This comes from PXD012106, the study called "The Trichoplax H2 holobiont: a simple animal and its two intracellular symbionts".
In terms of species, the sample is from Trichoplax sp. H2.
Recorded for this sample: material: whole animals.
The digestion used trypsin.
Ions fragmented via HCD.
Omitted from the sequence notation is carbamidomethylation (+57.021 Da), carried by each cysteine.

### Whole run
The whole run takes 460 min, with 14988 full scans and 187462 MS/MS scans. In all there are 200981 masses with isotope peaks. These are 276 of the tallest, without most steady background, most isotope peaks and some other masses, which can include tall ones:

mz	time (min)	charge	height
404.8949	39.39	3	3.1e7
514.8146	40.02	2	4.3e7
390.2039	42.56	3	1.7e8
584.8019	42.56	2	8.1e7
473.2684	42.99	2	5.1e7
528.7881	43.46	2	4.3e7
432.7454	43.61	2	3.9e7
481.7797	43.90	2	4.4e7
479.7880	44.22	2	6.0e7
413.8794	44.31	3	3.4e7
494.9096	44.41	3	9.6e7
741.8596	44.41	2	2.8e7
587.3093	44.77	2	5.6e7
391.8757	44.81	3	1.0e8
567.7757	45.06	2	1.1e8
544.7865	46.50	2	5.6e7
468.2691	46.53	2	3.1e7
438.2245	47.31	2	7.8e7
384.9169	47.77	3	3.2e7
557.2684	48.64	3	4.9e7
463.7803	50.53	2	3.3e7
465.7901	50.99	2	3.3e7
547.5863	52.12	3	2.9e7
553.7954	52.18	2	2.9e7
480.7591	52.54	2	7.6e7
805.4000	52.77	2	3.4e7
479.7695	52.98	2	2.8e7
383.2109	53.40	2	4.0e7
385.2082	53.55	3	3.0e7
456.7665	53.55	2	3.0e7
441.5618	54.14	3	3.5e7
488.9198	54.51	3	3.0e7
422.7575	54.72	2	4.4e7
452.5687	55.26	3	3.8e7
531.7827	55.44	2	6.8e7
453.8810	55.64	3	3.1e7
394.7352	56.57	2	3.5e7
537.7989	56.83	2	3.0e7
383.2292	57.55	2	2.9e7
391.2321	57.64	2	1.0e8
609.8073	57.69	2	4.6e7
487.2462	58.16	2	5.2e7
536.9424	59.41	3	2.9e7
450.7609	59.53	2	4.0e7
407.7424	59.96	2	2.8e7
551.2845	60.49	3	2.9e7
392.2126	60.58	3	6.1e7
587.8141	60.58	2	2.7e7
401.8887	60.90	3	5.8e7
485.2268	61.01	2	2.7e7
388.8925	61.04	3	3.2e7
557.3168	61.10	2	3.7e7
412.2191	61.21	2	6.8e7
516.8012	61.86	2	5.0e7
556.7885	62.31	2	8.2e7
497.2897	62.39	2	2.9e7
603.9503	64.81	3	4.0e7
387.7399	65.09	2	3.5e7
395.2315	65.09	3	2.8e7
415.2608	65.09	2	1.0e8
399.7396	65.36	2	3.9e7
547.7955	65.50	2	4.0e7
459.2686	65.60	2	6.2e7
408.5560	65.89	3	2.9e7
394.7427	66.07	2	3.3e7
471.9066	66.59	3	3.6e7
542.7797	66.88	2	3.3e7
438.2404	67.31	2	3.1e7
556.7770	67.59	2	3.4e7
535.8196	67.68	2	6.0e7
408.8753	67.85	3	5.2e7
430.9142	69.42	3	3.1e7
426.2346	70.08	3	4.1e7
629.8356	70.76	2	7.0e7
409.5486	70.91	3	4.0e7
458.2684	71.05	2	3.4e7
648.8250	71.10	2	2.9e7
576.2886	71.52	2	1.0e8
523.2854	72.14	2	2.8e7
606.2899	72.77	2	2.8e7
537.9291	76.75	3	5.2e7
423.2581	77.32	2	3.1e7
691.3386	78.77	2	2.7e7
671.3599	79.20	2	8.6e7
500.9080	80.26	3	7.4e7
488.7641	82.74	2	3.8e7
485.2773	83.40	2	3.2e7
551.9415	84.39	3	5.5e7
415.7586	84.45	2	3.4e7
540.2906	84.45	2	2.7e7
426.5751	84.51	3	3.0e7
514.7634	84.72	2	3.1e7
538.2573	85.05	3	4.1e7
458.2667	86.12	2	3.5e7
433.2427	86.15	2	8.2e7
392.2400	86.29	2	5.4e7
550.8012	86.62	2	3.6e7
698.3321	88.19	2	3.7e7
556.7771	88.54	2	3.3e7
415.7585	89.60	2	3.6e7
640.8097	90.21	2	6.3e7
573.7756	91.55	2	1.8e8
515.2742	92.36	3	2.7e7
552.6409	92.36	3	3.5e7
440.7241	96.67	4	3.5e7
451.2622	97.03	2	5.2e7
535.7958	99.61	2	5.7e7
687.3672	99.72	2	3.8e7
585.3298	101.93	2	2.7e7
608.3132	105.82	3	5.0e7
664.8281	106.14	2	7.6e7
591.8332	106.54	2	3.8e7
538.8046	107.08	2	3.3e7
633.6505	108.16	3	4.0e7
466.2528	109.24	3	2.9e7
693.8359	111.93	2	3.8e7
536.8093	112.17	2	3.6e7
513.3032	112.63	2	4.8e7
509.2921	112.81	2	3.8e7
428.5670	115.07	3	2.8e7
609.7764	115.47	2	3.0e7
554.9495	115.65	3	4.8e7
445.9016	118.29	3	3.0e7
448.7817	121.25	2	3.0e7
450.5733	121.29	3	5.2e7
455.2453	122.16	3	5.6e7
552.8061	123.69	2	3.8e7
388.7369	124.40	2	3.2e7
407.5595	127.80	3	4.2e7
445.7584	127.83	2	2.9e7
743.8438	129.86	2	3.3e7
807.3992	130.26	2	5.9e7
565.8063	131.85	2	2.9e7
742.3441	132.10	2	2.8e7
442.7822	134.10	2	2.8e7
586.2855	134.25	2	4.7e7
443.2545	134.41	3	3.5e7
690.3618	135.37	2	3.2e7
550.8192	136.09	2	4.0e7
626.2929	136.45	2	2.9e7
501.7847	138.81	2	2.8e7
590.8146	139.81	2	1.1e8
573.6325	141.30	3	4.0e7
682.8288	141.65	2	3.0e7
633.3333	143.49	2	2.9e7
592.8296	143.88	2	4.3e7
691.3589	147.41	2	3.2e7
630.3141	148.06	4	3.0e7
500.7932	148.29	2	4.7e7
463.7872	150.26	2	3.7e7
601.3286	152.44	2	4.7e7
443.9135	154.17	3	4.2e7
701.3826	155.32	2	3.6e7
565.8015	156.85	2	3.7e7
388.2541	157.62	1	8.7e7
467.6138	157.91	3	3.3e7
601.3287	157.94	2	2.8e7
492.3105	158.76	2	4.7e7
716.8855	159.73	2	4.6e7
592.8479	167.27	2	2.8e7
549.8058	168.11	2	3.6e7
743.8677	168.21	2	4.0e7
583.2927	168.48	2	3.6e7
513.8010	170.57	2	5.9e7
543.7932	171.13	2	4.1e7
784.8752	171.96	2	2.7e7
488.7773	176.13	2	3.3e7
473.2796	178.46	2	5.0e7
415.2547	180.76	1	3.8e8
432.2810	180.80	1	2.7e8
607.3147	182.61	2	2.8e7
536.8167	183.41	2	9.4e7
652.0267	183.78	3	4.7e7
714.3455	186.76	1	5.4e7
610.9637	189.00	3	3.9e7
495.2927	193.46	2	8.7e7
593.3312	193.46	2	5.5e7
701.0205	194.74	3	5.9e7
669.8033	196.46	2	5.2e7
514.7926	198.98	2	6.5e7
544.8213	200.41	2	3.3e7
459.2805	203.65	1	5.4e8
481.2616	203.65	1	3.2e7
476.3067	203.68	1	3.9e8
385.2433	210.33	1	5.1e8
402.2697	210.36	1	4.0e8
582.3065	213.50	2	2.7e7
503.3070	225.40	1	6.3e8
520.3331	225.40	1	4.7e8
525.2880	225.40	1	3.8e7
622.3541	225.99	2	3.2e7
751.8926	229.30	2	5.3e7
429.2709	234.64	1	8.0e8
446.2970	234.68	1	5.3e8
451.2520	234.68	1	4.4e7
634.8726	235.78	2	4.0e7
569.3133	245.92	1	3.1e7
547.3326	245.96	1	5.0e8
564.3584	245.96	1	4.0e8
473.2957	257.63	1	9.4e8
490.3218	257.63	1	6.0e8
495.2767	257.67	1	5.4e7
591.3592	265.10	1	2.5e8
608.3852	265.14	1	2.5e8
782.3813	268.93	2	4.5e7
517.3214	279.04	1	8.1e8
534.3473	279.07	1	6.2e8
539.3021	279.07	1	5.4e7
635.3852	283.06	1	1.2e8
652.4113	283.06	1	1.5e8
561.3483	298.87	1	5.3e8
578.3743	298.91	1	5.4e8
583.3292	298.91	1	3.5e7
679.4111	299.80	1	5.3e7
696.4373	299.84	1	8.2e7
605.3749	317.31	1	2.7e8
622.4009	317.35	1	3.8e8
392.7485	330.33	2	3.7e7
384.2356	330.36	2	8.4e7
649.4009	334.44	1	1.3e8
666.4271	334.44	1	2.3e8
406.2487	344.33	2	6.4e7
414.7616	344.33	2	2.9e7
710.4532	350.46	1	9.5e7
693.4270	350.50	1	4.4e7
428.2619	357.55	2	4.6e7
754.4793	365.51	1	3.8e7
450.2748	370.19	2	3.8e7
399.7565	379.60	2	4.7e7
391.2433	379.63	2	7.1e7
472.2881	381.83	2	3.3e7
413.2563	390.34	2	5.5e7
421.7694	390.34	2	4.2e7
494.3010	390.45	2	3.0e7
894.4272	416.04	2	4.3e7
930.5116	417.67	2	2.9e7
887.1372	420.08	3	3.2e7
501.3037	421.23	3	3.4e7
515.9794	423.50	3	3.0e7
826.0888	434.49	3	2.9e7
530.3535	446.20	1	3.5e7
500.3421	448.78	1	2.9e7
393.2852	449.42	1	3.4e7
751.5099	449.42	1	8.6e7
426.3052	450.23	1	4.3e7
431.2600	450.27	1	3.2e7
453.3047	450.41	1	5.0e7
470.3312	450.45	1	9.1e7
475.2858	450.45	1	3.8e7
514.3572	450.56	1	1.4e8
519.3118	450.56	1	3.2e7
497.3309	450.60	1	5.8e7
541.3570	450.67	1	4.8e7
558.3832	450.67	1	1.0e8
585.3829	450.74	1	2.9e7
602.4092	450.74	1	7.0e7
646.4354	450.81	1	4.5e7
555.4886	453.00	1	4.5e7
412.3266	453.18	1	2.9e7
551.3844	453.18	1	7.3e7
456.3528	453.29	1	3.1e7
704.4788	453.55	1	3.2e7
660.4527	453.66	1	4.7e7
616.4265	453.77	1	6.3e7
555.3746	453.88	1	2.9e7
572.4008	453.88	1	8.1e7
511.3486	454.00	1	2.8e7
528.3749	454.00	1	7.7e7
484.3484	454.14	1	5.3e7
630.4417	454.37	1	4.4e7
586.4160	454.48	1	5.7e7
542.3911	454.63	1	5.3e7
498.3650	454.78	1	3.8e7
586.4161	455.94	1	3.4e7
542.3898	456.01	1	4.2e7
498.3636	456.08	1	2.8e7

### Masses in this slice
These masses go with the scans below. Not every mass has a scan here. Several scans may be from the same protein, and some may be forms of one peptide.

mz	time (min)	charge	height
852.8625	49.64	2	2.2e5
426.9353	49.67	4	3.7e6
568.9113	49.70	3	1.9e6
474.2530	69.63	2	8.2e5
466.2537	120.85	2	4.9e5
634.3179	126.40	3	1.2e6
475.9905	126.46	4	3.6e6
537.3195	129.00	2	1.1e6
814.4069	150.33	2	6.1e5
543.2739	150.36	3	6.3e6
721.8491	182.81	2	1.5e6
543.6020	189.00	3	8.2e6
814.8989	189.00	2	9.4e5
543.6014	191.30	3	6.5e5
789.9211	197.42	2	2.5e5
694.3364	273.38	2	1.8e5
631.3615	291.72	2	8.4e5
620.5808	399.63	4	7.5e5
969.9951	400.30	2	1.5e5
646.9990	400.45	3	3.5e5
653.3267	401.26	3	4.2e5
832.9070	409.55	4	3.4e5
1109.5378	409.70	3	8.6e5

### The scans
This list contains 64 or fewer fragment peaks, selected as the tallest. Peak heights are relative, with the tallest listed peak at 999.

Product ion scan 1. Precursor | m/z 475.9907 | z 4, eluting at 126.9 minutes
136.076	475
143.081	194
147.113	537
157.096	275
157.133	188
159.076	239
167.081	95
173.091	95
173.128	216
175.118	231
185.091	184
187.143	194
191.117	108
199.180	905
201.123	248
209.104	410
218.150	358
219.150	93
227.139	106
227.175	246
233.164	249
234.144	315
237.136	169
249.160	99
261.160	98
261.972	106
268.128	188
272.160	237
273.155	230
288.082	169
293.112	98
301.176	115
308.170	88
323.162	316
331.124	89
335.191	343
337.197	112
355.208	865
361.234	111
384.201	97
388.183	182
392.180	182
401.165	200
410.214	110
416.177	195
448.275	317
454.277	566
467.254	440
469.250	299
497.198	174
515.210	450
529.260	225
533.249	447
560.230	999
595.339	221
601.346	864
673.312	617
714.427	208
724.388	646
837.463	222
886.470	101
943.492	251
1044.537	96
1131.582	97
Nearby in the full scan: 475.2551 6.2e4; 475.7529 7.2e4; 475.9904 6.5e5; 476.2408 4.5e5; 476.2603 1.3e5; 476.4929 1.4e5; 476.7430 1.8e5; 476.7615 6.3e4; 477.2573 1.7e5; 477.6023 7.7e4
Marked peaks: 147.113 -> y1 +K | 218.150 -> y2 +A | 355.208 -> y3 +H | 454.277 -> y4 +V | 601.346 -> y5 +F | 301.176 -> y5 2+ | 201.123 -> y5 3+ | 714.427 -> y6 +I | 886.470 -> y8 +GD | 943.492 -> y9 +G | 1044.537 -> y10 +T | 1131.582 -> y11 +S | 410.214 -> y12 3+ +P | 273.155 -> b3 +SGK | 388.183 -> b4 +N(deam) | 560.230 -> b6 +GD | 673.312 -> b7 +L | 337.197 -> y3-H2O | 288.082 -> int N(deam)GD | 308.170 -> int VHA | 331.124 -> int TGGD | 384.201 -> int FVH | 401.165 -> int N(deam)GDL | 416.177 -> int KN(deam)GD | 515.210 -> int PSTGGD
Likeliest peptide: SGKN(deam)GDLPSTGGDIFVHAK
Estimated confidence: 95%
Protein: Dyp-type peroxidase (TRIADDRAFT_20245, B3RLX2, Trichoplax adhaerens)

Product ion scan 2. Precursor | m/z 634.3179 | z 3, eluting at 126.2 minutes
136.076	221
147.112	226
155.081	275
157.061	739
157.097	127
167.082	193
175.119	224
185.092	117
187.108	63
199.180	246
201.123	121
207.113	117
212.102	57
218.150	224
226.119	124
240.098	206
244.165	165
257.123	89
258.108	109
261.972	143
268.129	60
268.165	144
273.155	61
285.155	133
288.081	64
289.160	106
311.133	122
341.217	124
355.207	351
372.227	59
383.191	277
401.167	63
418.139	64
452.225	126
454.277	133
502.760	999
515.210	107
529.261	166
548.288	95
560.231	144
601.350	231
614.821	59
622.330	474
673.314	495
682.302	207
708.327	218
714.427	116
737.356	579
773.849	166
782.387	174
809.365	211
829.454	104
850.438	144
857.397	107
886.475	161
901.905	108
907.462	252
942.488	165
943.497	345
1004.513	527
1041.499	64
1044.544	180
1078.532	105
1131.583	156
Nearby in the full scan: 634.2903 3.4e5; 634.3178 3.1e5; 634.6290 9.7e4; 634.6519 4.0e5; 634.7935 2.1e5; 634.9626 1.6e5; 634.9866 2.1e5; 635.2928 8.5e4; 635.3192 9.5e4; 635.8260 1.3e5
The same neutral mass as scan 1, at another charge. Recurring here: scan 1's y3, y4, y5, y6, y8, y9, y10 and y11.
Marked peaks: 147.112 -> y1 +K | 218.150 -> y2 +A | 355.207 -> y3 +H | 454.277 -> y4 +V | 601.350 -> y5 +F | 714.427 -> y6 +I | 829.454 -> y7 +D | 886.475 -> y8 +G | 943.497 -> y9 +G | 1044.544 -> y10 +T | 1131.583 -> y11 +S | 614.821 -> y12 2+ +P | 907.462 -> y18 2+ | 273.155 -> b3 +SGK | 560.231 -> b6 +N(deam)GD | 673.314 -> b7 +L | 857.397 -> b9 +PS | 201.123 -> y2-NH3 | 288.081 -> int N(deam)GD | 383.191 -> int GDLP | 401.167 -> int N(deam)GDL | 515.210 -> int PSTGGD
Likeliest peptide: SGKN(deam)GDLPSTGGDIFVHAK
Estimated confidence: 95%
Protein: Dyp-type peroxidase (TRIADDRAFT_20245, B3RLX2, Trichoplax adhaerens)

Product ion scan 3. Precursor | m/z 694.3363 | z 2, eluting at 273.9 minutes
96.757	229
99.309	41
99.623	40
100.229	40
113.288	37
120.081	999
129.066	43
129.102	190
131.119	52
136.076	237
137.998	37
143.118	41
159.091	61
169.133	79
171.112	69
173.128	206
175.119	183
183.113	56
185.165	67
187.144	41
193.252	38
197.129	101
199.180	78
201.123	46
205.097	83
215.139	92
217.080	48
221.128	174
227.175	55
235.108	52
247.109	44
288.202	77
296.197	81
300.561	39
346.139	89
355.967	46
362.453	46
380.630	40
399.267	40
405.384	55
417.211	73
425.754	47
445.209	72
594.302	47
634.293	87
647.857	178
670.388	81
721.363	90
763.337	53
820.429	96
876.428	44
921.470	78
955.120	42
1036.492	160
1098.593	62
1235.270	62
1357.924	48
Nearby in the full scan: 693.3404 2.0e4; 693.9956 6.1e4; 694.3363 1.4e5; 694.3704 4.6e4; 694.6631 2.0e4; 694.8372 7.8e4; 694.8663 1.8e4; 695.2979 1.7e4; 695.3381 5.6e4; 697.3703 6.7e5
Marked peaks: 175.119 -> y1 +R | 288.202 -> y2 +L | 721.363 -> y6 | 820.429 -> y7 +V | 921.470 -> y8 +T | 1036.492 -> y9 +D | 205.097 -> b2 +FG | 120.081 -> imm(F)
Likeliest peptide: FGFDTVDNGFLR
Estimated confidence: 99%
Protein: Acyl-coenzyme A oxidase (TRIADDRAFT_64114, B3S2B5, Trichoplax adhaerens)

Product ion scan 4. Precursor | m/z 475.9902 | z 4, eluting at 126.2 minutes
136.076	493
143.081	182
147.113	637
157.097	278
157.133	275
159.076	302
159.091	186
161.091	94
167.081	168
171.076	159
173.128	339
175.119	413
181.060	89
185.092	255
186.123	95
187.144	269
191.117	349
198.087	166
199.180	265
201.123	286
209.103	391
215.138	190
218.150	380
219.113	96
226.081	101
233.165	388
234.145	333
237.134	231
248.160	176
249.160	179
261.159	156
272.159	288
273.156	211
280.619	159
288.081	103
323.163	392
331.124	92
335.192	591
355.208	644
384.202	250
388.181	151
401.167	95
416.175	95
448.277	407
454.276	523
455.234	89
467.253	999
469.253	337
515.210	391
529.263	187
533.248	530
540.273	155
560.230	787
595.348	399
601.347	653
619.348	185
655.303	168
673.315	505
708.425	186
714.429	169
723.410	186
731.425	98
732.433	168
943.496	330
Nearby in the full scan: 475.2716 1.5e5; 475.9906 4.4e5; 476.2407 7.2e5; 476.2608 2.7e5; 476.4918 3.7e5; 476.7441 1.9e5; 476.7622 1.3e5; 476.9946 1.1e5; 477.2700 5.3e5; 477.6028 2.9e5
Same neutral mass as scan 2, in a different charge state and at about the same time. Recurring here: that scan's b7, y1, y2, y3, y4, y5, y6 and y9.
Marked peaks: 147.113 -> y1 +K | 218.150 -> y2 +A | 355.208 -> y3 +H | 454.276 -> y4 +V | 601.347 -> y5 +F | 201.123 -> y5 3+ | 714.429 -> y6 +I | 943.496 -> y9 +GGD | 273.156 -> b3 +SGK | 388.181 -> b4 +N(deam) | 560.230 -> b6 +GD | 280.619 -> b6 2+ | 673.315 -> b7 +L | 655.303 -> b7-H2O | 288.081 -> int N(deam)GD | 331.124 -> int TGGD | 384.202 -> int FVH | 401.167 -> int N(deam)GDL | 416.175 -> int KN(deam)GD | 515.210 -> int PSTGGD
Likeliest peptide: SGKN(deam)GDLPSTGGDIFVHAK
Estimated confidence: 95%
Protein: Dyp-type peroxidase (TRIADDRAFT_20245, B3RLX2, Trichoplax adhaerens)

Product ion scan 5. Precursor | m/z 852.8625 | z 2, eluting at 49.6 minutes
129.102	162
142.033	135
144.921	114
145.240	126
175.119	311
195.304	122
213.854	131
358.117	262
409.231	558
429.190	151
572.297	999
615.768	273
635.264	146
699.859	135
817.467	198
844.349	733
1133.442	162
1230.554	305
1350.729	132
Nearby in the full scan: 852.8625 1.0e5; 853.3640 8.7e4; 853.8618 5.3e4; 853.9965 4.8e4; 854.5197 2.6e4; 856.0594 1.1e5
Marked peaks: 175.119 -> y1 +R | 409.231 -> y3 +PH | 572.297 -> y4 +Y | 615.768 -> y9 2+ | 1133.442 -> b10 | 358.117 -> b4-H2O | 844.349 -> prec-NH3 2+
Likeliest peptide: CGGTVHENYDYPHR
Estimated confidence: 90%
Protein: Dyp-type peroxidase (TRIADDRAFT_20245, B3RLX2, Trichoplax adhaerens)

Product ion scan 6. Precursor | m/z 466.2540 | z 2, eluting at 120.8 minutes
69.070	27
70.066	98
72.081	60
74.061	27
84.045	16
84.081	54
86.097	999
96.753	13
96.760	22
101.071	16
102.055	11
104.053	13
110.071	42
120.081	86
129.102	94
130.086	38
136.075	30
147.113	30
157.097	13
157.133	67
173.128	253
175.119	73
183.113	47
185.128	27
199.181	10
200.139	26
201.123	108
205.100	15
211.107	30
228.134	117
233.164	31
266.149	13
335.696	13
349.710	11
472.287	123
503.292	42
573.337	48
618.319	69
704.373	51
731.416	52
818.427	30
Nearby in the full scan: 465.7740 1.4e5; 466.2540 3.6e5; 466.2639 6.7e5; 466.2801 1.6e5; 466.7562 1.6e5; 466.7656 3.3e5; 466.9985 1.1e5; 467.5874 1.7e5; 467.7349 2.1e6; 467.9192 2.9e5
Marked peaks: 175.119 -> y1 +R | 472.287 -> y4 +PSL | 573.337 -> y5 +T | 704.373 -> y6 +M | 818.427 -> y7 +N | 228.134 -> b2 +LN | 211.107 -> b2-NH3 | 200.139 -> a2 | 173.128 -> int SL-CO | 183.113 -> int SL-H2O | 201.123 -> int SL | 70.066 -> imm(P) | 74.061 -> imm(T) | 86.097 -> imm(L/I) | 104.053 -> imm(M)
Likeliest peptide: LNMTPSLR
Estimated confidence: 99%
Protein: Acyl-coenzyme A oxidase (TRIADDRAFT_64114, B3S2B5, Trichoplax adhaerens)

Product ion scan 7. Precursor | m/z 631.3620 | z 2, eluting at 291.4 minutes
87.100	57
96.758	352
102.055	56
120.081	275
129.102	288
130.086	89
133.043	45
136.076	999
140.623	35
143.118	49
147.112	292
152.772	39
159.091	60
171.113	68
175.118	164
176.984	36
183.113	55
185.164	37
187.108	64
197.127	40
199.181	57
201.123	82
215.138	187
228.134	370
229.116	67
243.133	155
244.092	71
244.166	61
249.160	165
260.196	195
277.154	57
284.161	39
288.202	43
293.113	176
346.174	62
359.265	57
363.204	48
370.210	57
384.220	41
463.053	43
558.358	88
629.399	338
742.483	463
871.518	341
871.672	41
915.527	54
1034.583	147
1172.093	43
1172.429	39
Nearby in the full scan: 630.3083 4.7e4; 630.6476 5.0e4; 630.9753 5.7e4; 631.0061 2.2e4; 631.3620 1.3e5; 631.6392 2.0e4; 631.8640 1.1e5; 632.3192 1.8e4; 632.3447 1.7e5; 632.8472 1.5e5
Marked peaks: 147.112 -> y1 +K | 260.196 -> y2 +L | 359.265 -> y3 +V | 558.358 -> y5 +QA | 629.399 -> y6 +A | 742.483 -> y7 +L | 871.518 -> y8 +E | 1034.583 -> y9 +Y | 228.134 -> b3 +GGL | 129.102 -> y1-H2O | 130.086 -> y1-NH3 | 143.118 -> int GL-CO | 171.113 -> int GL | 215.138 -> int EL-CO | 243.133 -> int EL | 249.160 -> int LY-CO | 277.154 -> int LY | 293.113 -> int YE | 370.210 -> int AQAV | 384.220 -> int LAQA | 102.055 -> imm(E) | 136.076 -> imm(Y)
Likeliest peptide: GGLYELAQAVLK
Estimated confidence: 99%
Protein: Dyp-type peroxidase (TRIADDRAFT_20245, B3RLX2, Trichoplax adhaerens)

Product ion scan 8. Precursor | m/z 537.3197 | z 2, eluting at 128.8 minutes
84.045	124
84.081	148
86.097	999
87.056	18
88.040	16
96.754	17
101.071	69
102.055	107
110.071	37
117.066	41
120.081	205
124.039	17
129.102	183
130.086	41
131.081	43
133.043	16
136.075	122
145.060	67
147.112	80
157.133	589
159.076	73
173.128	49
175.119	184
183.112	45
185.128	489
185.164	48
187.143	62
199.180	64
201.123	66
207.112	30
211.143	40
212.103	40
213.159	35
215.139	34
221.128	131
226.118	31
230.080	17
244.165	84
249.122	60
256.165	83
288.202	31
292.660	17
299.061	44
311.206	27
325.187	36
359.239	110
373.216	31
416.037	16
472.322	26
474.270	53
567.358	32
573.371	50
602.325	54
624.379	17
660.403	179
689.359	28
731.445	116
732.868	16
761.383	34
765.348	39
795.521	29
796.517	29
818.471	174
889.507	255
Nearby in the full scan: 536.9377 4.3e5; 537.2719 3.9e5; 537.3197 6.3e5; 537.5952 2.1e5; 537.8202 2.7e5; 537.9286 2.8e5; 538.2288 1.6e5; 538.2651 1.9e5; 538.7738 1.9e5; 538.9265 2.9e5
Marked peaks: 175.119 -> y1 +R | 288.202 -> y2 +I | 359.239 -> y3 +A | 472.322 -> y4 +I | 573.371 -> y5 +T | 660.403 -> y6 +S | 731.445 -> y7 +A | 818.471 -> y8 +S | 889.507 -> y9 +A | 185.128 -> b2 +AL | 256.165 -> b3 +A | 325.187 -> b4-H2O | 157.133 -> a2 | 131.081 -> int AS-CO | 159.076 -> int AS | 187.143 -> int TI-CO | 215.139 -> int TI | 86.097 -> imm(L/I)
Likeliest peptide: ALASASTIAIR
Estimated confidence: 99%
Protein: Acyl-coenzyme A oxidase (TRIADDRAFT_64114, B3S2B5, Trichoplax adhaerens)

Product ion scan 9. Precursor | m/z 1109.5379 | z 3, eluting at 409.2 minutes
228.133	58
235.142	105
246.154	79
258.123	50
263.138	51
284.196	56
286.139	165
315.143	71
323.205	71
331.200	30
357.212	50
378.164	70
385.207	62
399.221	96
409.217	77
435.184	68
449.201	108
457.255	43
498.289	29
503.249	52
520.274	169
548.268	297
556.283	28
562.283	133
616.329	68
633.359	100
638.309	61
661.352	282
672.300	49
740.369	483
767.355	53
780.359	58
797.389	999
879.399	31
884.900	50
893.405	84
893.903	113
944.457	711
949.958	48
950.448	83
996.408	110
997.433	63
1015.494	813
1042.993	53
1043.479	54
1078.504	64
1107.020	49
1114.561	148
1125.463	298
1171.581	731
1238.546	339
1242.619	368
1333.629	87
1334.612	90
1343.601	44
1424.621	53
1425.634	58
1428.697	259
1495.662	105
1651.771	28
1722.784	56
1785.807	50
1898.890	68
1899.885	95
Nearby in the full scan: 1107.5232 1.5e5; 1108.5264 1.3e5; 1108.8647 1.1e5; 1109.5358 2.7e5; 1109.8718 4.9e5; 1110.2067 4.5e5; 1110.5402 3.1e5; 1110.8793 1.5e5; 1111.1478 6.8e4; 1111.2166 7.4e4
Marked peaks: 246.154 -> y2 +AR | 409.217 -> y3 +Y | 556.283 -> y4 +F | 740.369 -> y6 +PS | 797.389 -> y7 +G | 944.457 -> y8 +F | 1015.494 -> y9 +A | 1114.561 -> y10 +V | 1171.581 -> y11 +G | 1242.619 -> y12 +A | 1428.697 -> y13 +W | 1899.885 -> y17 | 950.448 -> y17 2+ | 1333.629 -> y24 2+ | 263.138 -> b2 +YV | 378.164 -> b3 +D | 435.184 -> b4 +G | 548.268 -> b5 +I | 661.352 -> b6 +I | 1785.807 -> b16 | 893.405 -> b16 2+ | 1898.890 -> b17 +I | 949.958 -> b17 2+ | 1042.993 -> b18 2+ +W | 1078.504 -> b19 2+ +A | 1107.020 -> b20 2+ +G | 780.359 -> y7-NH3 | 884.900 -> b16-NH3 2+ | 235.142 -> a2 | 520.274 -> a5 | 633.359 -> a6 | 228.133 -> int AGV | 258.123 -> int WA | 284.196 -> int GII | 286.139 -> int DGI | 315.143 -> int WAG | 323.205 -> int PPK | 385.207 -> int VDGI | 399.221 -> int DGII | 638.309 -> int PPKEAD | 893.903 -> b16 2+ 13C
Likeliest peptide: YVDGIIPPKEADENDEIWAGVAFGPSFYAR
Estimated confidence: 99%
Protein: Dyp-type peroxidase (TRIADDRAFT_20245, B3RLX2, Trichoplax adhaerens)

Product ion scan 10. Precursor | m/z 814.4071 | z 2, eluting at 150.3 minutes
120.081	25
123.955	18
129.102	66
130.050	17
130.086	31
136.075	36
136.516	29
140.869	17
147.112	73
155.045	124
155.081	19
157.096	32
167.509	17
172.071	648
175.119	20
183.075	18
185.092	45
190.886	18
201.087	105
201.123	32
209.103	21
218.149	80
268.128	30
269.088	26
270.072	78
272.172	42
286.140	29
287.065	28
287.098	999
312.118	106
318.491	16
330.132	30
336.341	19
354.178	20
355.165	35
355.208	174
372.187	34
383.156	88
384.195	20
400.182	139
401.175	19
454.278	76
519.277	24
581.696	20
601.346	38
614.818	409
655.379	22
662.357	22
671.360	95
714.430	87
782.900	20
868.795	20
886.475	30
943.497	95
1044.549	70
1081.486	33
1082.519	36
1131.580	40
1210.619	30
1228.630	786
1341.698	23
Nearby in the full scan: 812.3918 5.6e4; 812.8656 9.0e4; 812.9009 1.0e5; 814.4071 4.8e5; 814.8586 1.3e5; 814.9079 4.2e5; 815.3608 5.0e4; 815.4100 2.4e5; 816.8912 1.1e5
Against scan 4, this peptide measures about 273.13 Da lighter. Shared peaks include that scan's y1, y2, y3, y4, y5, y6 and y9. Shifted by that mass: that scan's b6 to 287.098 (b3 here), b7 to 400.182 (b4 here).
Marked peaks: 147.112 -> y1 +K | 218.149 -> y2 +A | 355.208 -> y3 +H | 454.278 -> y4 +V | 601.346 -> y5 +F | 714.430 -> y6 +I | 886.475 -> y8 +GD | 943.497 -> y9 +G | 1044.549 -> y10 +T | 1131.580 -> y11 +S | 1228.630 -> y12 +P | 614.818 -> y12 2+ | 671.360 -> y13 2+ +L | 172.071 -> b2 +NG | 287.098 -> b3 +D | 400.182 -> b4 +L | 129.102 -> y1-H2O | 130.086 -> y1-NH3 | 201.123 -> y2-NH3 | 1210.619 -> y12-H2O | 662.357 -> y13-H2O 2+ | 155.045 -> b2-NH3 | 269.088 -> b3-H2O | 270.072 -> b3-NH3 | 383.156 -> b4-NH3 | 372.187 -> a4 | 157.096 -> int PS-CO | 185.092 -> int PS | 209.103 -> int HA | 286.140 -> int GDL | 120.081 -> imm(F)
Likeliest peptide: NGDLPSTGGDIFVHAK
Estimated confidence: 99%
Protein: Dyp-type peroxidase (TRIADDRAFT_20245, B3RLX2, Trichoplax adhaerens)

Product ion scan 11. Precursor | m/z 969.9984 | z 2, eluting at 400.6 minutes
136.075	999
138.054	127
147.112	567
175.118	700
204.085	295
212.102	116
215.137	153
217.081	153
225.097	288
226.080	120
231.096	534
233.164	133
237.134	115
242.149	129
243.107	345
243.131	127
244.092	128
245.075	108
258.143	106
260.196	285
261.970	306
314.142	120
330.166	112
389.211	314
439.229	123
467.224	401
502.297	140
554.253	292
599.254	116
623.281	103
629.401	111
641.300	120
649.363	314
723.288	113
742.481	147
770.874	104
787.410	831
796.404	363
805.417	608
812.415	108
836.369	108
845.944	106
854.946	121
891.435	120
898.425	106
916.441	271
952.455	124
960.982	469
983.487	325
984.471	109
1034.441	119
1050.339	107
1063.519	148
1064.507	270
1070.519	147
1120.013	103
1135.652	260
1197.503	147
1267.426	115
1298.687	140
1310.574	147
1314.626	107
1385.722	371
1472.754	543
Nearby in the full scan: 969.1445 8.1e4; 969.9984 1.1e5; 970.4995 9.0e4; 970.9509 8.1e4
Marked peaks: 147.112 -> y1 +K | 260.196 -> y2 +L | 629.401 -> y5 +QQL | 742.481 -> y6 +L | 1135.652 -> y9 +TEY | 1298.687 -> y10 +Y | 1385.722 -> y11 +S | 1472.754 -> y12 +S | 805.417 -> y13 2+ +H | 854.946 -> y14 2+ +V | 231.096 -> b2 +TE | 330.166 -> b3 +V | 467.224 -> b4 +H | 554.253 -> b5 +S | 641.300 -> b6 +S | 1034.441 -> b9 +YTE | 1197.503 -> b10 +Y | 599.254 -> b10 2+ | 1310.574 -> b11 +L | 796.404 -> y13-H2O 2+ | 845.944 -> y14-H2O 2+ | 623.281 -> b6-H2O | 439.229 -> a4 | 960.982 -> prec-H2O 2+ | 225.097 -> int HS | 237.134 -> int VH | 242.149 -> int LQ | 136.075 -> imm(Y)
Likeliest peptide: TEVHSSYTEYLQQLLK
Estimated confidence: 99%
Protein: Acyl-coenzyme A oxidase (TRIADDRAFT_64114, B3S2B5, Trichoplax adhaerens)

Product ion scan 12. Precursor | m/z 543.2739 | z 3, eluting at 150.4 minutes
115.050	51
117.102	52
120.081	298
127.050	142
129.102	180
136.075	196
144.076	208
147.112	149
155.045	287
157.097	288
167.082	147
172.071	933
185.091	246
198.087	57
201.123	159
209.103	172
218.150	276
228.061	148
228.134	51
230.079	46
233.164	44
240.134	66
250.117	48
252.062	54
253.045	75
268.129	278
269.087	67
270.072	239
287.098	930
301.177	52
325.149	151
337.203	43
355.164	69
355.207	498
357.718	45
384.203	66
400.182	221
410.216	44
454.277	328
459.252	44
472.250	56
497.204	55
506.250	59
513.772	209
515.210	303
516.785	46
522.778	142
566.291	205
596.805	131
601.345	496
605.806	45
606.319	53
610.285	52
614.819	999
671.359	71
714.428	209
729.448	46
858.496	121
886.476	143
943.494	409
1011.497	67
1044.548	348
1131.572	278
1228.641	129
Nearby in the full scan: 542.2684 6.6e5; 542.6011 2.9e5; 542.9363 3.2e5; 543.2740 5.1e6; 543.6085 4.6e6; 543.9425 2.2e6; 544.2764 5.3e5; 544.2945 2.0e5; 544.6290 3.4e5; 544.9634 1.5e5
Same neutral mass as scan 10, in a different charge state and at about the same time. The peaks in common include that scan's y5, y6, y8, y9, y10, y11, y12 2+ and y13 2+.
Marked peaks: 147.112 -> y1 +K | 218.150 -> y2 +A | 355.207 -> y3 +H | 454.277 -> y4 +V | 601.345 -> y5 +F | 301.177 -> y5 2+ | 714.428 -> y6 +I | 357.718 -> y6 2+ | 886.476 -> y8 +GD | 943.494 -> y9 +G | 472.250 -> y9 2+ | 1044.548 -> y10 +T | 522.778 -> y10 2+ | 1131.572 -> y11 +S | 566.291 -> y11 2+ | 614.819 -> y12 2+ +P | 671.359 -> y13 2+ +L | 172.071 -> b2 +NG | 287.098 -> b3 +D | 400.182 -> b4 +L | 129.102 -> y1-H2O | 201.123 -> y2-NH3 | 513.772 -> y10-H2O 2+ | 155.045 -> b2-NH3 | 269.087 -> b3-H2O | 270.072 -> b3-NH3 | 144.076 -> a2 | 115.050 -> int GG | 157.097 -> int PS-CO | 167.082 -> int PS-H2O | 185.091 -> int PS | 209.103 -> int HA | 230.079 -> int GGD | 384.203 -> int FVH | 515.210 -> int PSTGGD | 120.081 -> imm(F)
Likeliest peptide: NGDLPSTGGDIFVHAK
Estimated confidence: 99%
Protein: Dyp-type peroxidase (TRIADDRAFT_20245, B3RLX2, Trichoplax adhaerens)

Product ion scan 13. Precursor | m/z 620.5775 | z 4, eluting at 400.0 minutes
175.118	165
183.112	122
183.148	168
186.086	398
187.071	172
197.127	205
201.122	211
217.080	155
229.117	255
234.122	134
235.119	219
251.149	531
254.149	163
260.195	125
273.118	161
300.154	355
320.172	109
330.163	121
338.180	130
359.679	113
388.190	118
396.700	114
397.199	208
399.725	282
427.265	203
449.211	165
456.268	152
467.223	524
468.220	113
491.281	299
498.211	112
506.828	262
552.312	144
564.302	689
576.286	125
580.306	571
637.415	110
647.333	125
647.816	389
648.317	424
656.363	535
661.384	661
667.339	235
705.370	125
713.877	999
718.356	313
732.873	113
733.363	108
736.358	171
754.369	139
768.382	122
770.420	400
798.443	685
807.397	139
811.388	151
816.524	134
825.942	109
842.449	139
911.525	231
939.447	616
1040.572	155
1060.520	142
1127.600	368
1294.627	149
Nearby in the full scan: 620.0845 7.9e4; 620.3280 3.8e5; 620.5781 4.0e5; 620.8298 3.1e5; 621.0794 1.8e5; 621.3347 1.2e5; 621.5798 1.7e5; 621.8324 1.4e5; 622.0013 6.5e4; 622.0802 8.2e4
Marked peaks: 260.195 -> y2 +LK | 491.281 -> y5 +SSG | 661.384 -> y7 +GI | 798.443 -> y8 +H | 399.725 -> y8 2+ | 911.525 -> y9 +L | 456.268 -> y9 2+ | 1040.572 -> y10 +E | 1127.600 -> y11 +S | 564.302 -> y11 2+ | 656.363 -> y13 2+ +AL | 713.877 -> y14 2+ +D | 770.420 -> y15 2+ +L | 251.149 -> b2 +IH | 338.180 -> b3 +S | 467.223 -> b4 +E | 580.306 -> b5 +I | 667.339 -> b6 +S | 754.369 -> b7 +S | 811.388 -> b8 +G | 939.447 -> b9 +Q | 705.370 -> y14-NH3 2+ | 320.172 -> b3-H2O | 449.211 -> b4-H2O | 736.358 -> b7-H2O | 552.312 -> a5 | 183.112 -> int IS-H2O | 186.086 -> int GQ | 187.071 -> int DA | 201.122 -> int IS | 217.080 -> int SE | 229.117 -> int LD | 273.118 -> int SGQ | 300.154 -> int LDA | 330.163 -> int SEI
Likeliest peptide: IHSEISSGQLDALSELHGISSGLK at M+1
Estimated confidence: 99%
Protein: Acyl-coenzyme A oxidase (TRIADDRAFT_64114, B3S2B5, Trichoplax adhaerens)

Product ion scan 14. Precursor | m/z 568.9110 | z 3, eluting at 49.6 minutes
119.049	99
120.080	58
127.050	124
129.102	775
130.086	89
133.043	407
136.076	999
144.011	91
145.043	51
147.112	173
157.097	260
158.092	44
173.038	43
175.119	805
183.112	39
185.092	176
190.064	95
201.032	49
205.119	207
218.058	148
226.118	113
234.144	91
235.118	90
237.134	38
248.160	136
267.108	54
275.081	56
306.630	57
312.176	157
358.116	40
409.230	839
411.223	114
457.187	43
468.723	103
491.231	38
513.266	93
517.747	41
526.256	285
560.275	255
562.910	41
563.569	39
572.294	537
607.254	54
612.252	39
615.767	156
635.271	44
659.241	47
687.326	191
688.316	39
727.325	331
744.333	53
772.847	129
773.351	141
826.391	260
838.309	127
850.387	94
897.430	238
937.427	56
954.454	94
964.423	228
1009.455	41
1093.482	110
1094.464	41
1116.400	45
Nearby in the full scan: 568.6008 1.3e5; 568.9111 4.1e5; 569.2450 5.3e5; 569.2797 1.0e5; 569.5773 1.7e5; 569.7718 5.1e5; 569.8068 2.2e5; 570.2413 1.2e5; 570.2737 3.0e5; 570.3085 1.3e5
Same neutral mass as scan 5, at another charge and at about the same time. The peaks in common include that scan's y1, y3, y4 and y9 2+.
Marked peaks: 175.119 -> y1 +R | 312.176 -> y2 +H | 409.230 -> y3 +P | 205.119 -> y3 2+ | 572.294 -> y4 +Y | 687.326 -> y5 +D | 850.387 -> y6 +Y | 964.423 -> y7 +N | 1093.482 -> y8 +E | 615.767 -> y9 2+ +H | 744.333 -> y12 2+ +GTV | 772.847 -> y13 2+ +G | 218.058 -> b2 +CG | 275.081 -> b3 +G | 612.252 -> b6 +TVH | 306.630 -> b6 2+ | 158.092 -> y1-NH3 | 607.254 -> y9-NH3 2+ | 358.116 -> b4-H2O | 457.187 -> b5-H2O | 838.309 -> b8-NH3 | 1116.400 -> b10-NH3 | 133.043 -> a1 | 190.064 -> a2 | 562.910 -> prec-H2O 3+ | 235.118 -> int PH | 237.134 -> int VH | 267.108 -> int HE | 136.076 -> imm(Y) | 773.351 -> y13 2+ 13C
Likeliest peptide: CGGTVHENYDYPHR
Estimated confidence: 99%
Protein: Dyp-type peroxidase (TRIADDRAFT_20245, B3RLX2, Trichoplax adhaerens)

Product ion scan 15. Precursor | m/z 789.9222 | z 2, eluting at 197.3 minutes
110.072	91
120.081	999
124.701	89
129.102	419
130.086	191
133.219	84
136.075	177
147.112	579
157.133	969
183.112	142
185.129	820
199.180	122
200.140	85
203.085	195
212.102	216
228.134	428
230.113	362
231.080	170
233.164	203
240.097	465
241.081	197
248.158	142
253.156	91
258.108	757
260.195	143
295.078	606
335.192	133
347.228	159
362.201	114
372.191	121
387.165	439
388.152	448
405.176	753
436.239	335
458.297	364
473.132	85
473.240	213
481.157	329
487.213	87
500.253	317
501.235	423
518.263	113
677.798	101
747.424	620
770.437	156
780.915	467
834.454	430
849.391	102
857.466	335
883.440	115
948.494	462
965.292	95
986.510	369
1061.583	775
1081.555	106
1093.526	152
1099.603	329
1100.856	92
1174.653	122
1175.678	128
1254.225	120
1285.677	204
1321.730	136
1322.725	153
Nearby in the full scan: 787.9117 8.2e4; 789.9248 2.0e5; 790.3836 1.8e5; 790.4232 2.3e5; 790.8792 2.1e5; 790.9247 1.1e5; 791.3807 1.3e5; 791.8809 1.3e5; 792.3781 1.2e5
Marked peaks: 147.112 -> y1 +K | 248.158 -> y2 +T | 335.192 -> y3 +S | 436.239 -> y4 +T | 747.424 -> y7 +PTI | 834.454 -> y8 +S | 948.494 -> y9 +N | 1061.583 -> y10 +L | 1174.653 -> y11 +I | 1321.730 -> y12 +F | 258.108 -> b2 +QE | 405.176 -> b3 +F | 518.263 -> b4 +I | 129.102 -> y1-H2O | 130.086 -> y1-NH3 | 240.097 -> b2-H2O | 241.081 -> b2-NH3 | 387.165 -> b3-H2O | 388.152 -> b3-NH3 | 500.253 -> b4-H2O | 501.235 -> b4-NH3 | 230.113 -> a2 | 780.915 -> prec-H2O 2+ | 200.140 -> int LN-CO | 228.134 -> int LN | 120.081 -> imm(F) | 1322.725 -> y12 13C
Likeliest peptide: QEFILNSPTITSTK
Estimated confidence: 99%
Protein: Acyl-coenzyme A oxidase (TRIADDRAFT_64114, B3S2B5, Trichoplax adhaerens)

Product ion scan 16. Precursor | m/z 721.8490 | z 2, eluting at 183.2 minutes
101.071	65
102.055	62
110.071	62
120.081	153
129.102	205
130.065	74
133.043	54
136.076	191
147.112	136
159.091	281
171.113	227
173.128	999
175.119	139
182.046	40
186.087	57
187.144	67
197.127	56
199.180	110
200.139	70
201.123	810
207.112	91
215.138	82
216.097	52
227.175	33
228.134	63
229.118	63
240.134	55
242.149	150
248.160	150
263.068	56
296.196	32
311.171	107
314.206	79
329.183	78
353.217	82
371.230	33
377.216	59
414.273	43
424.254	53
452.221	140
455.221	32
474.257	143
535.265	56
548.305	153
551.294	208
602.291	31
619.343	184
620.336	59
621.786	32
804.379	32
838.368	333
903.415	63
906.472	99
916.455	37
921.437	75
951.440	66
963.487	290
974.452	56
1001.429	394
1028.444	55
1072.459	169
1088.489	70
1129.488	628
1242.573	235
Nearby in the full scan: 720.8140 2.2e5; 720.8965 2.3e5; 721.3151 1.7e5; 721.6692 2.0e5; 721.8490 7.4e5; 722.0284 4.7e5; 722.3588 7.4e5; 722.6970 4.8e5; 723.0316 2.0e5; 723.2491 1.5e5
Marked peaks: 175.119 -> y1 +R | 452.221 -> y3 +YN | 551.294 -> y4 +V | 838.368 -> y7 +DGD | 1001.429 -> y8 +Y | 1072.459 -> y9 +A | 1129.488 -> y10 +G | 1242.573 -> y11 +L | 621.786 -> y11 2+ | 201.123 -> b2 +SI | 314.206 -> b3 +L | 371.230 -> b4 +G | 296.196 -> b3-H2O | 353.217 -> b4-H2O | 424.254 -> b5-H2O | 173.128 -> a2 | 171.113 -> int LG | 199.180 -> int IL-CO | 227.175 -> int IL | 242.149 -> int LGA | 136.076 -> imm(Y)
Likeliest peptide: SILGAYDGDVYNR
Estimated confidence: 99%
Protein: Acyl-coenzyme A oxidase (TRIADDRAFT_64114, B3S2B5, Trichoplax adhaerens)
Probable co-eluting peptide: VSDKIECAANLGWTAGTAATK/3 at m/z 722.03, with 147.112 -> y1 | 248.160 -> y2 | 548.305 -> y6 | 619.343 -> y7 | 906.472 -> y9 | 963.487 -> y10

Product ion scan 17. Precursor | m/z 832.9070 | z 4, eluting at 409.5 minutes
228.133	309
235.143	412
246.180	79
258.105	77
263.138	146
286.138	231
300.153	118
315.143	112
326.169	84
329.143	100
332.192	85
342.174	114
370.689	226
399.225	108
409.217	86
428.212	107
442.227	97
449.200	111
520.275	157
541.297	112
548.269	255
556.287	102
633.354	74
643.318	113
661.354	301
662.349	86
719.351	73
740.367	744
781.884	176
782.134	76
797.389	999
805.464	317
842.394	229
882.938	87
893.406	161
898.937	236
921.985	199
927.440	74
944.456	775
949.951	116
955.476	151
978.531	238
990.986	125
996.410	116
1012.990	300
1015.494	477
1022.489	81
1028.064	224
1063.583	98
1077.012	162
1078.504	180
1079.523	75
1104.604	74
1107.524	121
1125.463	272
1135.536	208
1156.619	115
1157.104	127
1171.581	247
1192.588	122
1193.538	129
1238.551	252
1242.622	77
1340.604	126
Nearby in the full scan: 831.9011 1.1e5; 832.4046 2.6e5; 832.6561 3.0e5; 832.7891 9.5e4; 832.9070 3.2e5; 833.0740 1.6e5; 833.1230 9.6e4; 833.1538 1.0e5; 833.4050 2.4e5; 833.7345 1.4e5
Marked peaks: 409.217 -> y3 +YAR | 556.287 -> y4 +F | 643.318 -> y5 +S | 740.367 -> y6 +P | 370.689 -> y6 2+ | 797.389 -> y7 +G | 944.456 -> y8 +F | 1015.494 -> y9 +A | 1171.581 -> y11 +GV | 1242.622 -> y12 +A | 263.138 -> b2 +YV | 548.269 -> b5 +DGI | 661.354 -> b6 +I | 893.406 -> b16 2+ | 949.951 -> b17 2+ +I | 1078.504 -> b19 2+ +WA | 927.440 -> y8-NH3 | 235.143 -> a2 | 520.275 -> a5 | 633.354 -> a6 | 228.133 -> int AGV | 286.138 -> int DGI | 315.143 -> int WAG | 399.225 -> int DGII
Likeliest peptide: YVDGIIPPKEADENDEIWAGVAFGPSFYAR at M+2
Estimated confidence: 90%
Protein: Dyp-type peroxidase (TRIADDRAFT_20245, B3RLX2, Trichoplax adhaerens)

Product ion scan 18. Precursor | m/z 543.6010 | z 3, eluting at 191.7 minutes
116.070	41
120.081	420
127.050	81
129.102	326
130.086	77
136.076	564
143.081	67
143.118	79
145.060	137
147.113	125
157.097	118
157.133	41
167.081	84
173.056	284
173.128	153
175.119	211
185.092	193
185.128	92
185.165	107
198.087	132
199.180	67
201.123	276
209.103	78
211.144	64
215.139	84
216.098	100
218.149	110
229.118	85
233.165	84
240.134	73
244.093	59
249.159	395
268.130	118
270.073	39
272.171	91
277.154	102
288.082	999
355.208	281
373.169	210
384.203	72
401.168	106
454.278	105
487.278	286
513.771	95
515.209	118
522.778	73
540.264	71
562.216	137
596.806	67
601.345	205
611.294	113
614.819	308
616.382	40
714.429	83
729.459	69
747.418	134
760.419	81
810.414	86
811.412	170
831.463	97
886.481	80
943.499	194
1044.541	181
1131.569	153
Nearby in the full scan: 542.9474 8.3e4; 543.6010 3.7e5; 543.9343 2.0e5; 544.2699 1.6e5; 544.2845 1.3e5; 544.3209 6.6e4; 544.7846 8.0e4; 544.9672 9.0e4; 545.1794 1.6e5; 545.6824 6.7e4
Against scan 12, this peptide measures about 0.98 Da heavier. Recurring here: scan 12's y5, y6, y8, y9, y10, y10 2+, y11 and y12 2+. Shifted by that mass: that scan's b2 to 173.056, b3 to 288.082, b4 to 401.168.
Marked peaks: 147.113 -> y1 +K | 218.149 -> y2 +A | 355.208 -> y3 +H | 454.278 -> y4 +V | 601.345 -> y5 +F | 714.429 -> y6 +I | 886.481 -> y8 +GD | 943.499 -> y9 +G | 1044.541 -> y10 +T | 522.778 -> y10 2+ | 1131.569 -> y11 +S | 614.819 -> y12 2+ +P | 173.056 -> b2 +N(deam)G | 288.082 -> b3 +D | 401.168 -> b4 +L | 129.102 -> y1-H2O | 130.086 -> y1-NH3 | 201.123 -> y2-NH3 | 513.771 -> y10-H2O 2+ | 270.073 -> b3-H2O | 145.060 -> a2 | 373.169 -> a4 | 157.097 -> int PS-CO | 167.081 -> int PS-H2O | 185.092 -> int PS | 198.087 -> int TGG-H2O | 209.103 -> int HA | 211.144 -> int LP | 216.098 -> int TGG | 229.118 -> int DL | 384.203 -> int FVH | 515.209 -> int PSTGGD | 120.081 -> imm(F)
Likeliest peptide: N(deam)GDLPSTGGDIFVHAK
Estimated confidence: 98%
Protein: Dyp-type peroxidase (TRIADDRAFT_20245, B3RLX2, Trichoplax adhaerens)

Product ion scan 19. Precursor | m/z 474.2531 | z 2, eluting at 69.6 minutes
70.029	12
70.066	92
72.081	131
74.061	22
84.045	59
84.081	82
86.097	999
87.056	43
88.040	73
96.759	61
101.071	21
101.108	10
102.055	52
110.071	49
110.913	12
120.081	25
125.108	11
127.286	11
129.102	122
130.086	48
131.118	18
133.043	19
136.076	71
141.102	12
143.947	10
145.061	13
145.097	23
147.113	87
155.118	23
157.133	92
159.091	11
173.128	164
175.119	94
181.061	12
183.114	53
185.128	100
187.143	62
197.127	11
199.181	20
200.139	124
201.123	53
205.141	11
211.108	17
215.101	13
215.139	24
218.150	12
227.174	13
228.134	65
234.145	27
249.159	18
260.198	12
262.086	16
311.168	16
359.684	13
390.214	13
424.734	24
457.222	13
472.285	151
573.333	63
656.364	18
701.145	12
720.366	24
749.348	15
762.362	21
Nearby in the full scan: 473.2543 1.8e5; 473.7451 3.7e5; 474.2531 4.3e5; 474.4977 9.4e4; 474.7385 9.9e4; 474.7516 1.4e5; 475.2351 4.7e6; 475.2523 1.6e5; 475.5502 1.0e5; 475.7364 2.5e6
Relative to scan 6, the neutral mass is about 16.00 Da heavier. The peaks in common include that scan's b2, y1, y4 and y5. Shifted by that mass: that scan's y6 to 720.366.
Marked peaks: 175.119 -> y1 +R | 472.285 -> y4 +PSL | 573.333 -> y5 +T | 720.366 -> y6 +M(ox) | 228.134 -> b2 +LN | 211.108 -> b2-NH3 | 311.168 -> b3-CH4SO | 200.139 -> a2 | 173.128 -> int SL-CO | 183.114 -> int SL-H2O | 201.123 -> int SL | 262.086 -> int NM(ox) | 70.066 -> imm(P) | 74.061 -> imm(T) | 86.097 -> imm(L/I) | 87.056 -> imm(N)
Likeliest peptide: LNM(ox)TPSLR
Estimated confidence: 95%
Protein: Acyl-coenzyme A oxidase (TRIADDRAFT_64114, B3S2B5, Trichoplax adhaerens)

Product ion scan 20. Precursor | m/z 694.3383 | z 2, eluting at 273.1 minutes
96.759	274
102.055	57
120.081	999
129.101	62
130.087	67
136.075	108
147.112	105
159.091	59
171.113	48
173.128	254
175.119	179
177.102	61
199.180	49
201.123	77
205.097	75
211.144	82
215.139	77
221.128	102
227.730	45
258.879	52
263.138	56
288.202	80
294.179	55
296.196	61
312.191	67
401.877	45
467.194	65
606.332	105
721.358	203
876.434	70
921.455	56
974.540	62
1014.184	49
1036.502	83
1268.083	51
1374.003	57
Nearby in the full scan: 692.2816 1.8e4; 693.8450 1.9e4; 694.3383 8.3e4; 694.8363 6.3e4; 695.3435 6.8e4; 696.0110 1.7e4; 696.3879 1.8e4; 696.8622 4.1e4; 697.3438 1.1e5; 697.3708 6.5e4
Same precursor as scan 3. Shared peaks include scan 3's b2, y1, y2, y6 and y9.
Marked peaks: 175.119 -> y1 +R | 288.202 -> y2 +L | 606.332 -> y5 +NGF | 721.358 -> y6 +D | 1036.502 -> y9 +DTV | 205.097 -> b2 +FG | 467.194 -> b4 +FD | 177.102 -> a2 | 173.128 -> int TV-CO | 201.123 -> int TV | 120.081 -> imm(F)
Likeliest peptide: FGFDTVDNGFLR
Estimated confidence: 99%
Protein: Acyl-coenzyme A oxidase (TRIADDRAFT_64114, B3S2B5, Trichoplax adhaerens)

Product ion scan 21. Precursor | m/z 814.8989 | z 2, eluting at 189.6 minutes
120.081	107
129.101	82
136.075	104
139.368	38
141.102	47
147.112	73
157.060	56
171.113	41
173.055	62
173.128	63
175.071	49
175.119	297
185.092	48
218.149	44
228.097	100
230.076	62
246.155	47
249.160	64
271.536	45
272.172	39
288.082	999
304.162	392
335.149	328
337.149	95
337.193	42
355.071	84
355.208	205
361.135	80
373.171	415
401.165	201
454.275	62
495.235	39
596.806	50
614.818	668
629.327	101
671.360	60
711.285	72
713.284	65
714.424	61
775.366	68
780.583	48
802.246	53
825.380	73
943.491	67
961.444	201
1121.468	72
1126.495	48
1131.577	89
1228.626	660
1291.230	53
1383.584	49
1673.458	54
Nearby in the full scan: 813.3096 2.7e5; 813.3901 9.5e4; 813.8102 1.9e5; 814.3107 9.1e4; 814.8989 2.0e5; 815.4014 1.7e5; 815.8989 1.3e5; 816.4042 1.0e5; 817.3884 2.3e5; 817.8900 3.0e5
Same neutral mass as scan 18, at another charge, but 2 min earlier. Shared peaks include scan 18's y1, y2, y3, y4, y6, y9, y11 and y12 2+.
Marked peaks: 147.112 -> y1 +K | 218.149 -> y2 +A | 355.208 -> y3 +H | 454.275 -> y4 +V | 714.424 -> y6 +IF | 943.491 -> y9 +GGD | 1131.577 -> y11 +ST | 1228.626 -> y12 +P | 614.818 -> y12 2+ | 671.360 -> y13 2+ +L | 173.055 -> b2 +N(deam)G | 288.082 -> b3 +D | 401.165 -> b4 +L | 129.101 -> y1-H2O | 373.171 -> a4 | 185.092 -> int PS | 230.076 -> int GGD | 120.081 -> imm(F)
Likeliest peptide: N(deam)GDLPSTGGDIFVHAK
Estimated confidence: 98%
Protein: Dyp-type peroxidase (TRIADDRAFT_20245, B3RLX2, Trichoplax adhaerens)

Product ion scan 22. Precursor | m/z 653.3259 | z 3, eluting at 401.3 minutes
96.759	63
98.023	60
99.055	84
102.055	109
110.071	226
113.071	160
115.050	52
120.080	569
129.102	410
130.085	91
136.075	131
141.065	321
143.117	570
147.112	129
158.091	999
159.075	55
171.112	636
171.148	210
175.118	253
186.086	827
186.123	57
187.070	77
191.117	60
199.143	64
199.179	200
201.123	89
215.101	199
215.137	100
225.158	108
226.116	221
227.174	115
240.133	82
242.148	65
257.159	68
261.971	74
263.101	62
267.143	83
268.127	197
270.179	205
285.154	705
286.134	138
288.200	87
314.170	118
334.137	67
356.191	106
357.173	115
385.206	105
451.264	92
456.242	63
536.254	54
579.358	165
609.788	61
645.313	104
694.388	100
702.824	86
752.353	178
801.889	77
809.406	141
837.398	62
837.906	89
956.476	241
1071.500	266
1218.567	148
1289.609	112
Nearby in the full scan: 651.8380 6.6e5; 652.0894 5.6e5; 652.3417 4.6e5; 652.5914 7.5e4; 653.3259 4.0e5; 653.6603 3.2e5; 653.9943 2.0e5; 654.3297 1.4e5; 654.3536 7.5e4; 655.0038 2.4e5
Marked peaks: 175.118 -> y1 +R | 288.200 -> y2 +L | 451.264 -> y3 +Y | 579.358 -> y4 +K | 694.388 -> y5 +D | 809.406 -> y6 +D | 956.476 -> y7 +F | 1071.500 -> y8 +D | 536.254 -> y8 2+ | 1218.567 -> y9 +F | 609.788 -> y9 2+ | 1289.609 -> y10 +A | 645.313 -> y10 2+ | 702.824 -> y11 2+ +D | 752.353 -> y12 2+ +V | 801.889 -> y13 2+ +V | 837.398 -> y14 2+ +A | 186.086 -> b2 +NA | 285.154 -> b3 +V | 356.191 -> b4 +A | 267.143 -> b3-H2O | 268.127 -> b3-NH3 | 158.091 -> a2 | 257.159 -> a3 | 143.117 -> int AV-CO | 159.075 -> int DA-CO | 171.112 -> int AV | 171.148 -> int VV-CO | 187.070 -> int DA | 199.143 -> int VV | 215.101 -> int VD | 242.148 -> int AVA | 263.101 -> int FD | 270.179 -> int VAV | 314.170 -> int VVD | 334.137 -> int DAF | 385.206 -> int AVVD | 120.080 -> imm(F) | 136.075 -> imm(Y) | 837.906 -> y14 2+ 13C
Likeliest peptide: NAVAVVDAFDFDDKYLR
Estimated confidence: 99%
Protein: Acyl-coenzyme A oxidase (TRIADDRAFT_64114, B3S2B5, Trichoplax adhaerens)

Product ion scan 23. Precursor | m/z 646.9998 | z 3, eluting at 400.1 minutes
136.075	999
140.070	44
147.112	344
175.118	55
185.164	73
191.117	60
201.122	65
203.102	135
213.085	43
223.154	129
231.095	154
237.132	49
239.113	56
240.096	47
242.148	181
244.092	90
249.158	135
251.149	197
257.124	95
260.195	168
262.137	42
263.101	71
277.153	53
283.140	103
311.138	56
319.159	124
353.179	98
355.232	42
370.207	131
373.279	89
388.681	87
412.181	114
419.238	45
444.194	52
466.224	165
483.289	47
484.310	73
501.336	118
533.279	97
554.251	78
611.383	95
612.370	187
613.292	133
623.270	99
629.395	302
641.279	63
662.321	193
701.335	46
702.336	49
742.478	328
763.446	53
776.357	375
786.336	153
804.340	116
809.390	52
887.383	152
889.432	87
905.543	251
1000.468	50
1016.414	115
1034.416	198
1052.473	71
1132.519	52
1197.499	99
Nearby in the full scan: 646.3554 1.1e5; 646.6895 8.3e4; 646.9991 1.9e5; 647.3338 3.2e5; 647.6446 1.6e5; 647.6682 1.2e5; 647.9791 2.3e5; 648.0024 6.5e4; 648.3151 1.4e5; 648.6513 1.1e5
Same neutral mass as scan 11, in a different charge state and at about the same time. Shared peaks include scan 11's b2, b5, b10, y1, y2, y5 and y6.
Marked peaks: 147.112 -> y1 +K | 260.195 -> y2 +L | 373.279 -> y3 +L | 501.336 -> y4 +Q | 629.395 -> y5 +Q | 742.478 -> y6 +L | 905.543 -> y7 +Y | 231.095 -> b2 +TE | 554.251 -> b5 +VHS | 641.279 -> b6 +S | 804.340 -> b7 +Y | 1197.499 -> b10 +TEY | 484.310 -> y4-NH3 | 612.370 -> y5-NH3 | 213.085 -> b2-H2O | 623.270 -> b6-H2O | 786.336 -> b7-H2O | 887.383 -> b8-H2O | 444.194 -> b8-H2O 2+ | 203.102 -> a2 | 613.292 -> a6 | 776.357 -> a7 | 237.132 -> int VH | 242.148 -> int LQ | 249.158 -> int YL-CO | 257.124 -> int QQ | 277.153 -> int YL | 355.232 -> int QLL | 370.207 -> int LQQ | 483.289 -> int LQQL | 136.075 -> imm(Y)
Likeliest peptide: TEVHSSYTEYLQQLLK
Estimated confidence: 99%
Protein: Acyl-coenzyme A oxidase (TRIADDRAFT_64114, B3S2B5, Trichoplax adhaerens)

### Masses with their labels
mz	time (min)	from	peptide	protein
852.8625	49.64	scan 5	CGGTVHENYDYPHR	Dyp-type peroxidase (B3RLX2)
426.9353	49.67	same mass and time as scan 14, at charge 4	CGGTVHENYDYPHR	Dyp-type peroxidase (B3RLX2)
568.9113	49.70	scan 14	CGGTVHENYDYPHR	Dyp-type peroxidase (B3RLX2)
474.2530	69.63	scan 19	LNM(ox)TPSLR	Acyl-coenzyme A oxidase (B3S2B5)
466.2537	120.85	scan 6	LNMTPSLR	Acyl-coenzyme A oxidase (B3S2B5)
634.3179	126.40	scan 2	SGKN(deam)GDLPSTGGDIFVHAK	Dyp-type peroxidase (B3RLX2)
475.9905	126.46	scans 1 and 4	SGKN(deam)GDLPSTGGDIFVHAK	Dyp-type peroxidase (B3RLX2)
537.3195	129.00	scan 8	ALASASTIAIR	Acyl-coenzyme A oxidase (B3S2B5)
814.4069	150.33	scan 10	NGDLPSTGGDIFVHAK	Dyp-type peroxidase (B3RLX2)
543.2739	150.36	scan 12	NGDLPSTGGDIFVHAK	Dyp-type peroxidase (B3RLX2)
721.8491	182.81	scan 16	SILGAYDGDVYNR	Acyl-coenzyme A oxidase (B3S2B5)
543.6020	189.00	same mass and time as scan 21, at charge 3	N(deam)GDLPSTGGDIFVHAK	Dyp-type peroxidase (B3RLX2)
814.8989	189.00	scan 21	N(deam)GDLPSTGGDIFVHAK	Dyp-type peroxidase (B3RLX2)
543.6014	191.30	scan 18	N(deam)GDLPSTGGDIFVHAK	Dyp-type peroxidase (B3RLX2)
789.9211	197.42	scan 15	QEFILNSPTITSTK	Acyl-coenzyme A oxidase (B3S2B5)
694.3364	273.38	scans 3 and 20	FGFDTVDNGFLR	Acyl-coenzyme A oxidase (B3S2B5)
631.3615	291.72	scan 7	GGLYELAQAVLK	Dyp-type peroxidase (B3RLX2)
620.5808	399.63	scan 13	IHSEISSGQLDALSELHGISSGLK at M+1	Acyl-coenzyme A oxidase (B3S2B5)
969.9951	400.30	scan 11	TEVHSSYTEYLQQLLK	Acyl-coenzyme A oxidase (B3S2B5)
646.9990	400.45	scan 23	TEVHSSYTEYLQQLLK	Acyl-coenzyme A oxidase (B3S2B5)
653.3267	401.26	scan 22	NAVAVVDAFDFDDKYLR	Acyl-coenzyme A oxidase (B3S2B5)
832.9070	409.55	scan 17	YVDGIIPPKEADENDEIWAGVAFGPSFYAR at M+2	Dyp-type peroxidase (B3RLX2)
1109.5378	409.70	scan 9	YVDGIIPPKEADENDEIWAGVAFGPSFYAR	Dyp-type peroxidase (B3RLX2)

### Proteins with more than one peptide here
- Scans 1, 2, 4, 5, 7, 9, 10, 12, 14, 17, 18 and 21: 5 peptides of Dyp-type peroxidase (TRIADDRAFT_20245, B3RLX2, Trichoplax adhaerens). These scans cover residues 35-97 and 102-113 of its 298 residues.
- Scans 3, 6, 8, 11, 13, 15, 16, 19, 20, 22 and 23: 8 peptides of Acyl-coenzyme A oxidase (TRIADDRAFT_64114, B3S2B5, Trichoplax adhaerens). These scans cover residues 162-175, 231-242, 293-303, 355-378, 486-493, 543-572 and 585-600 of its 603 residues.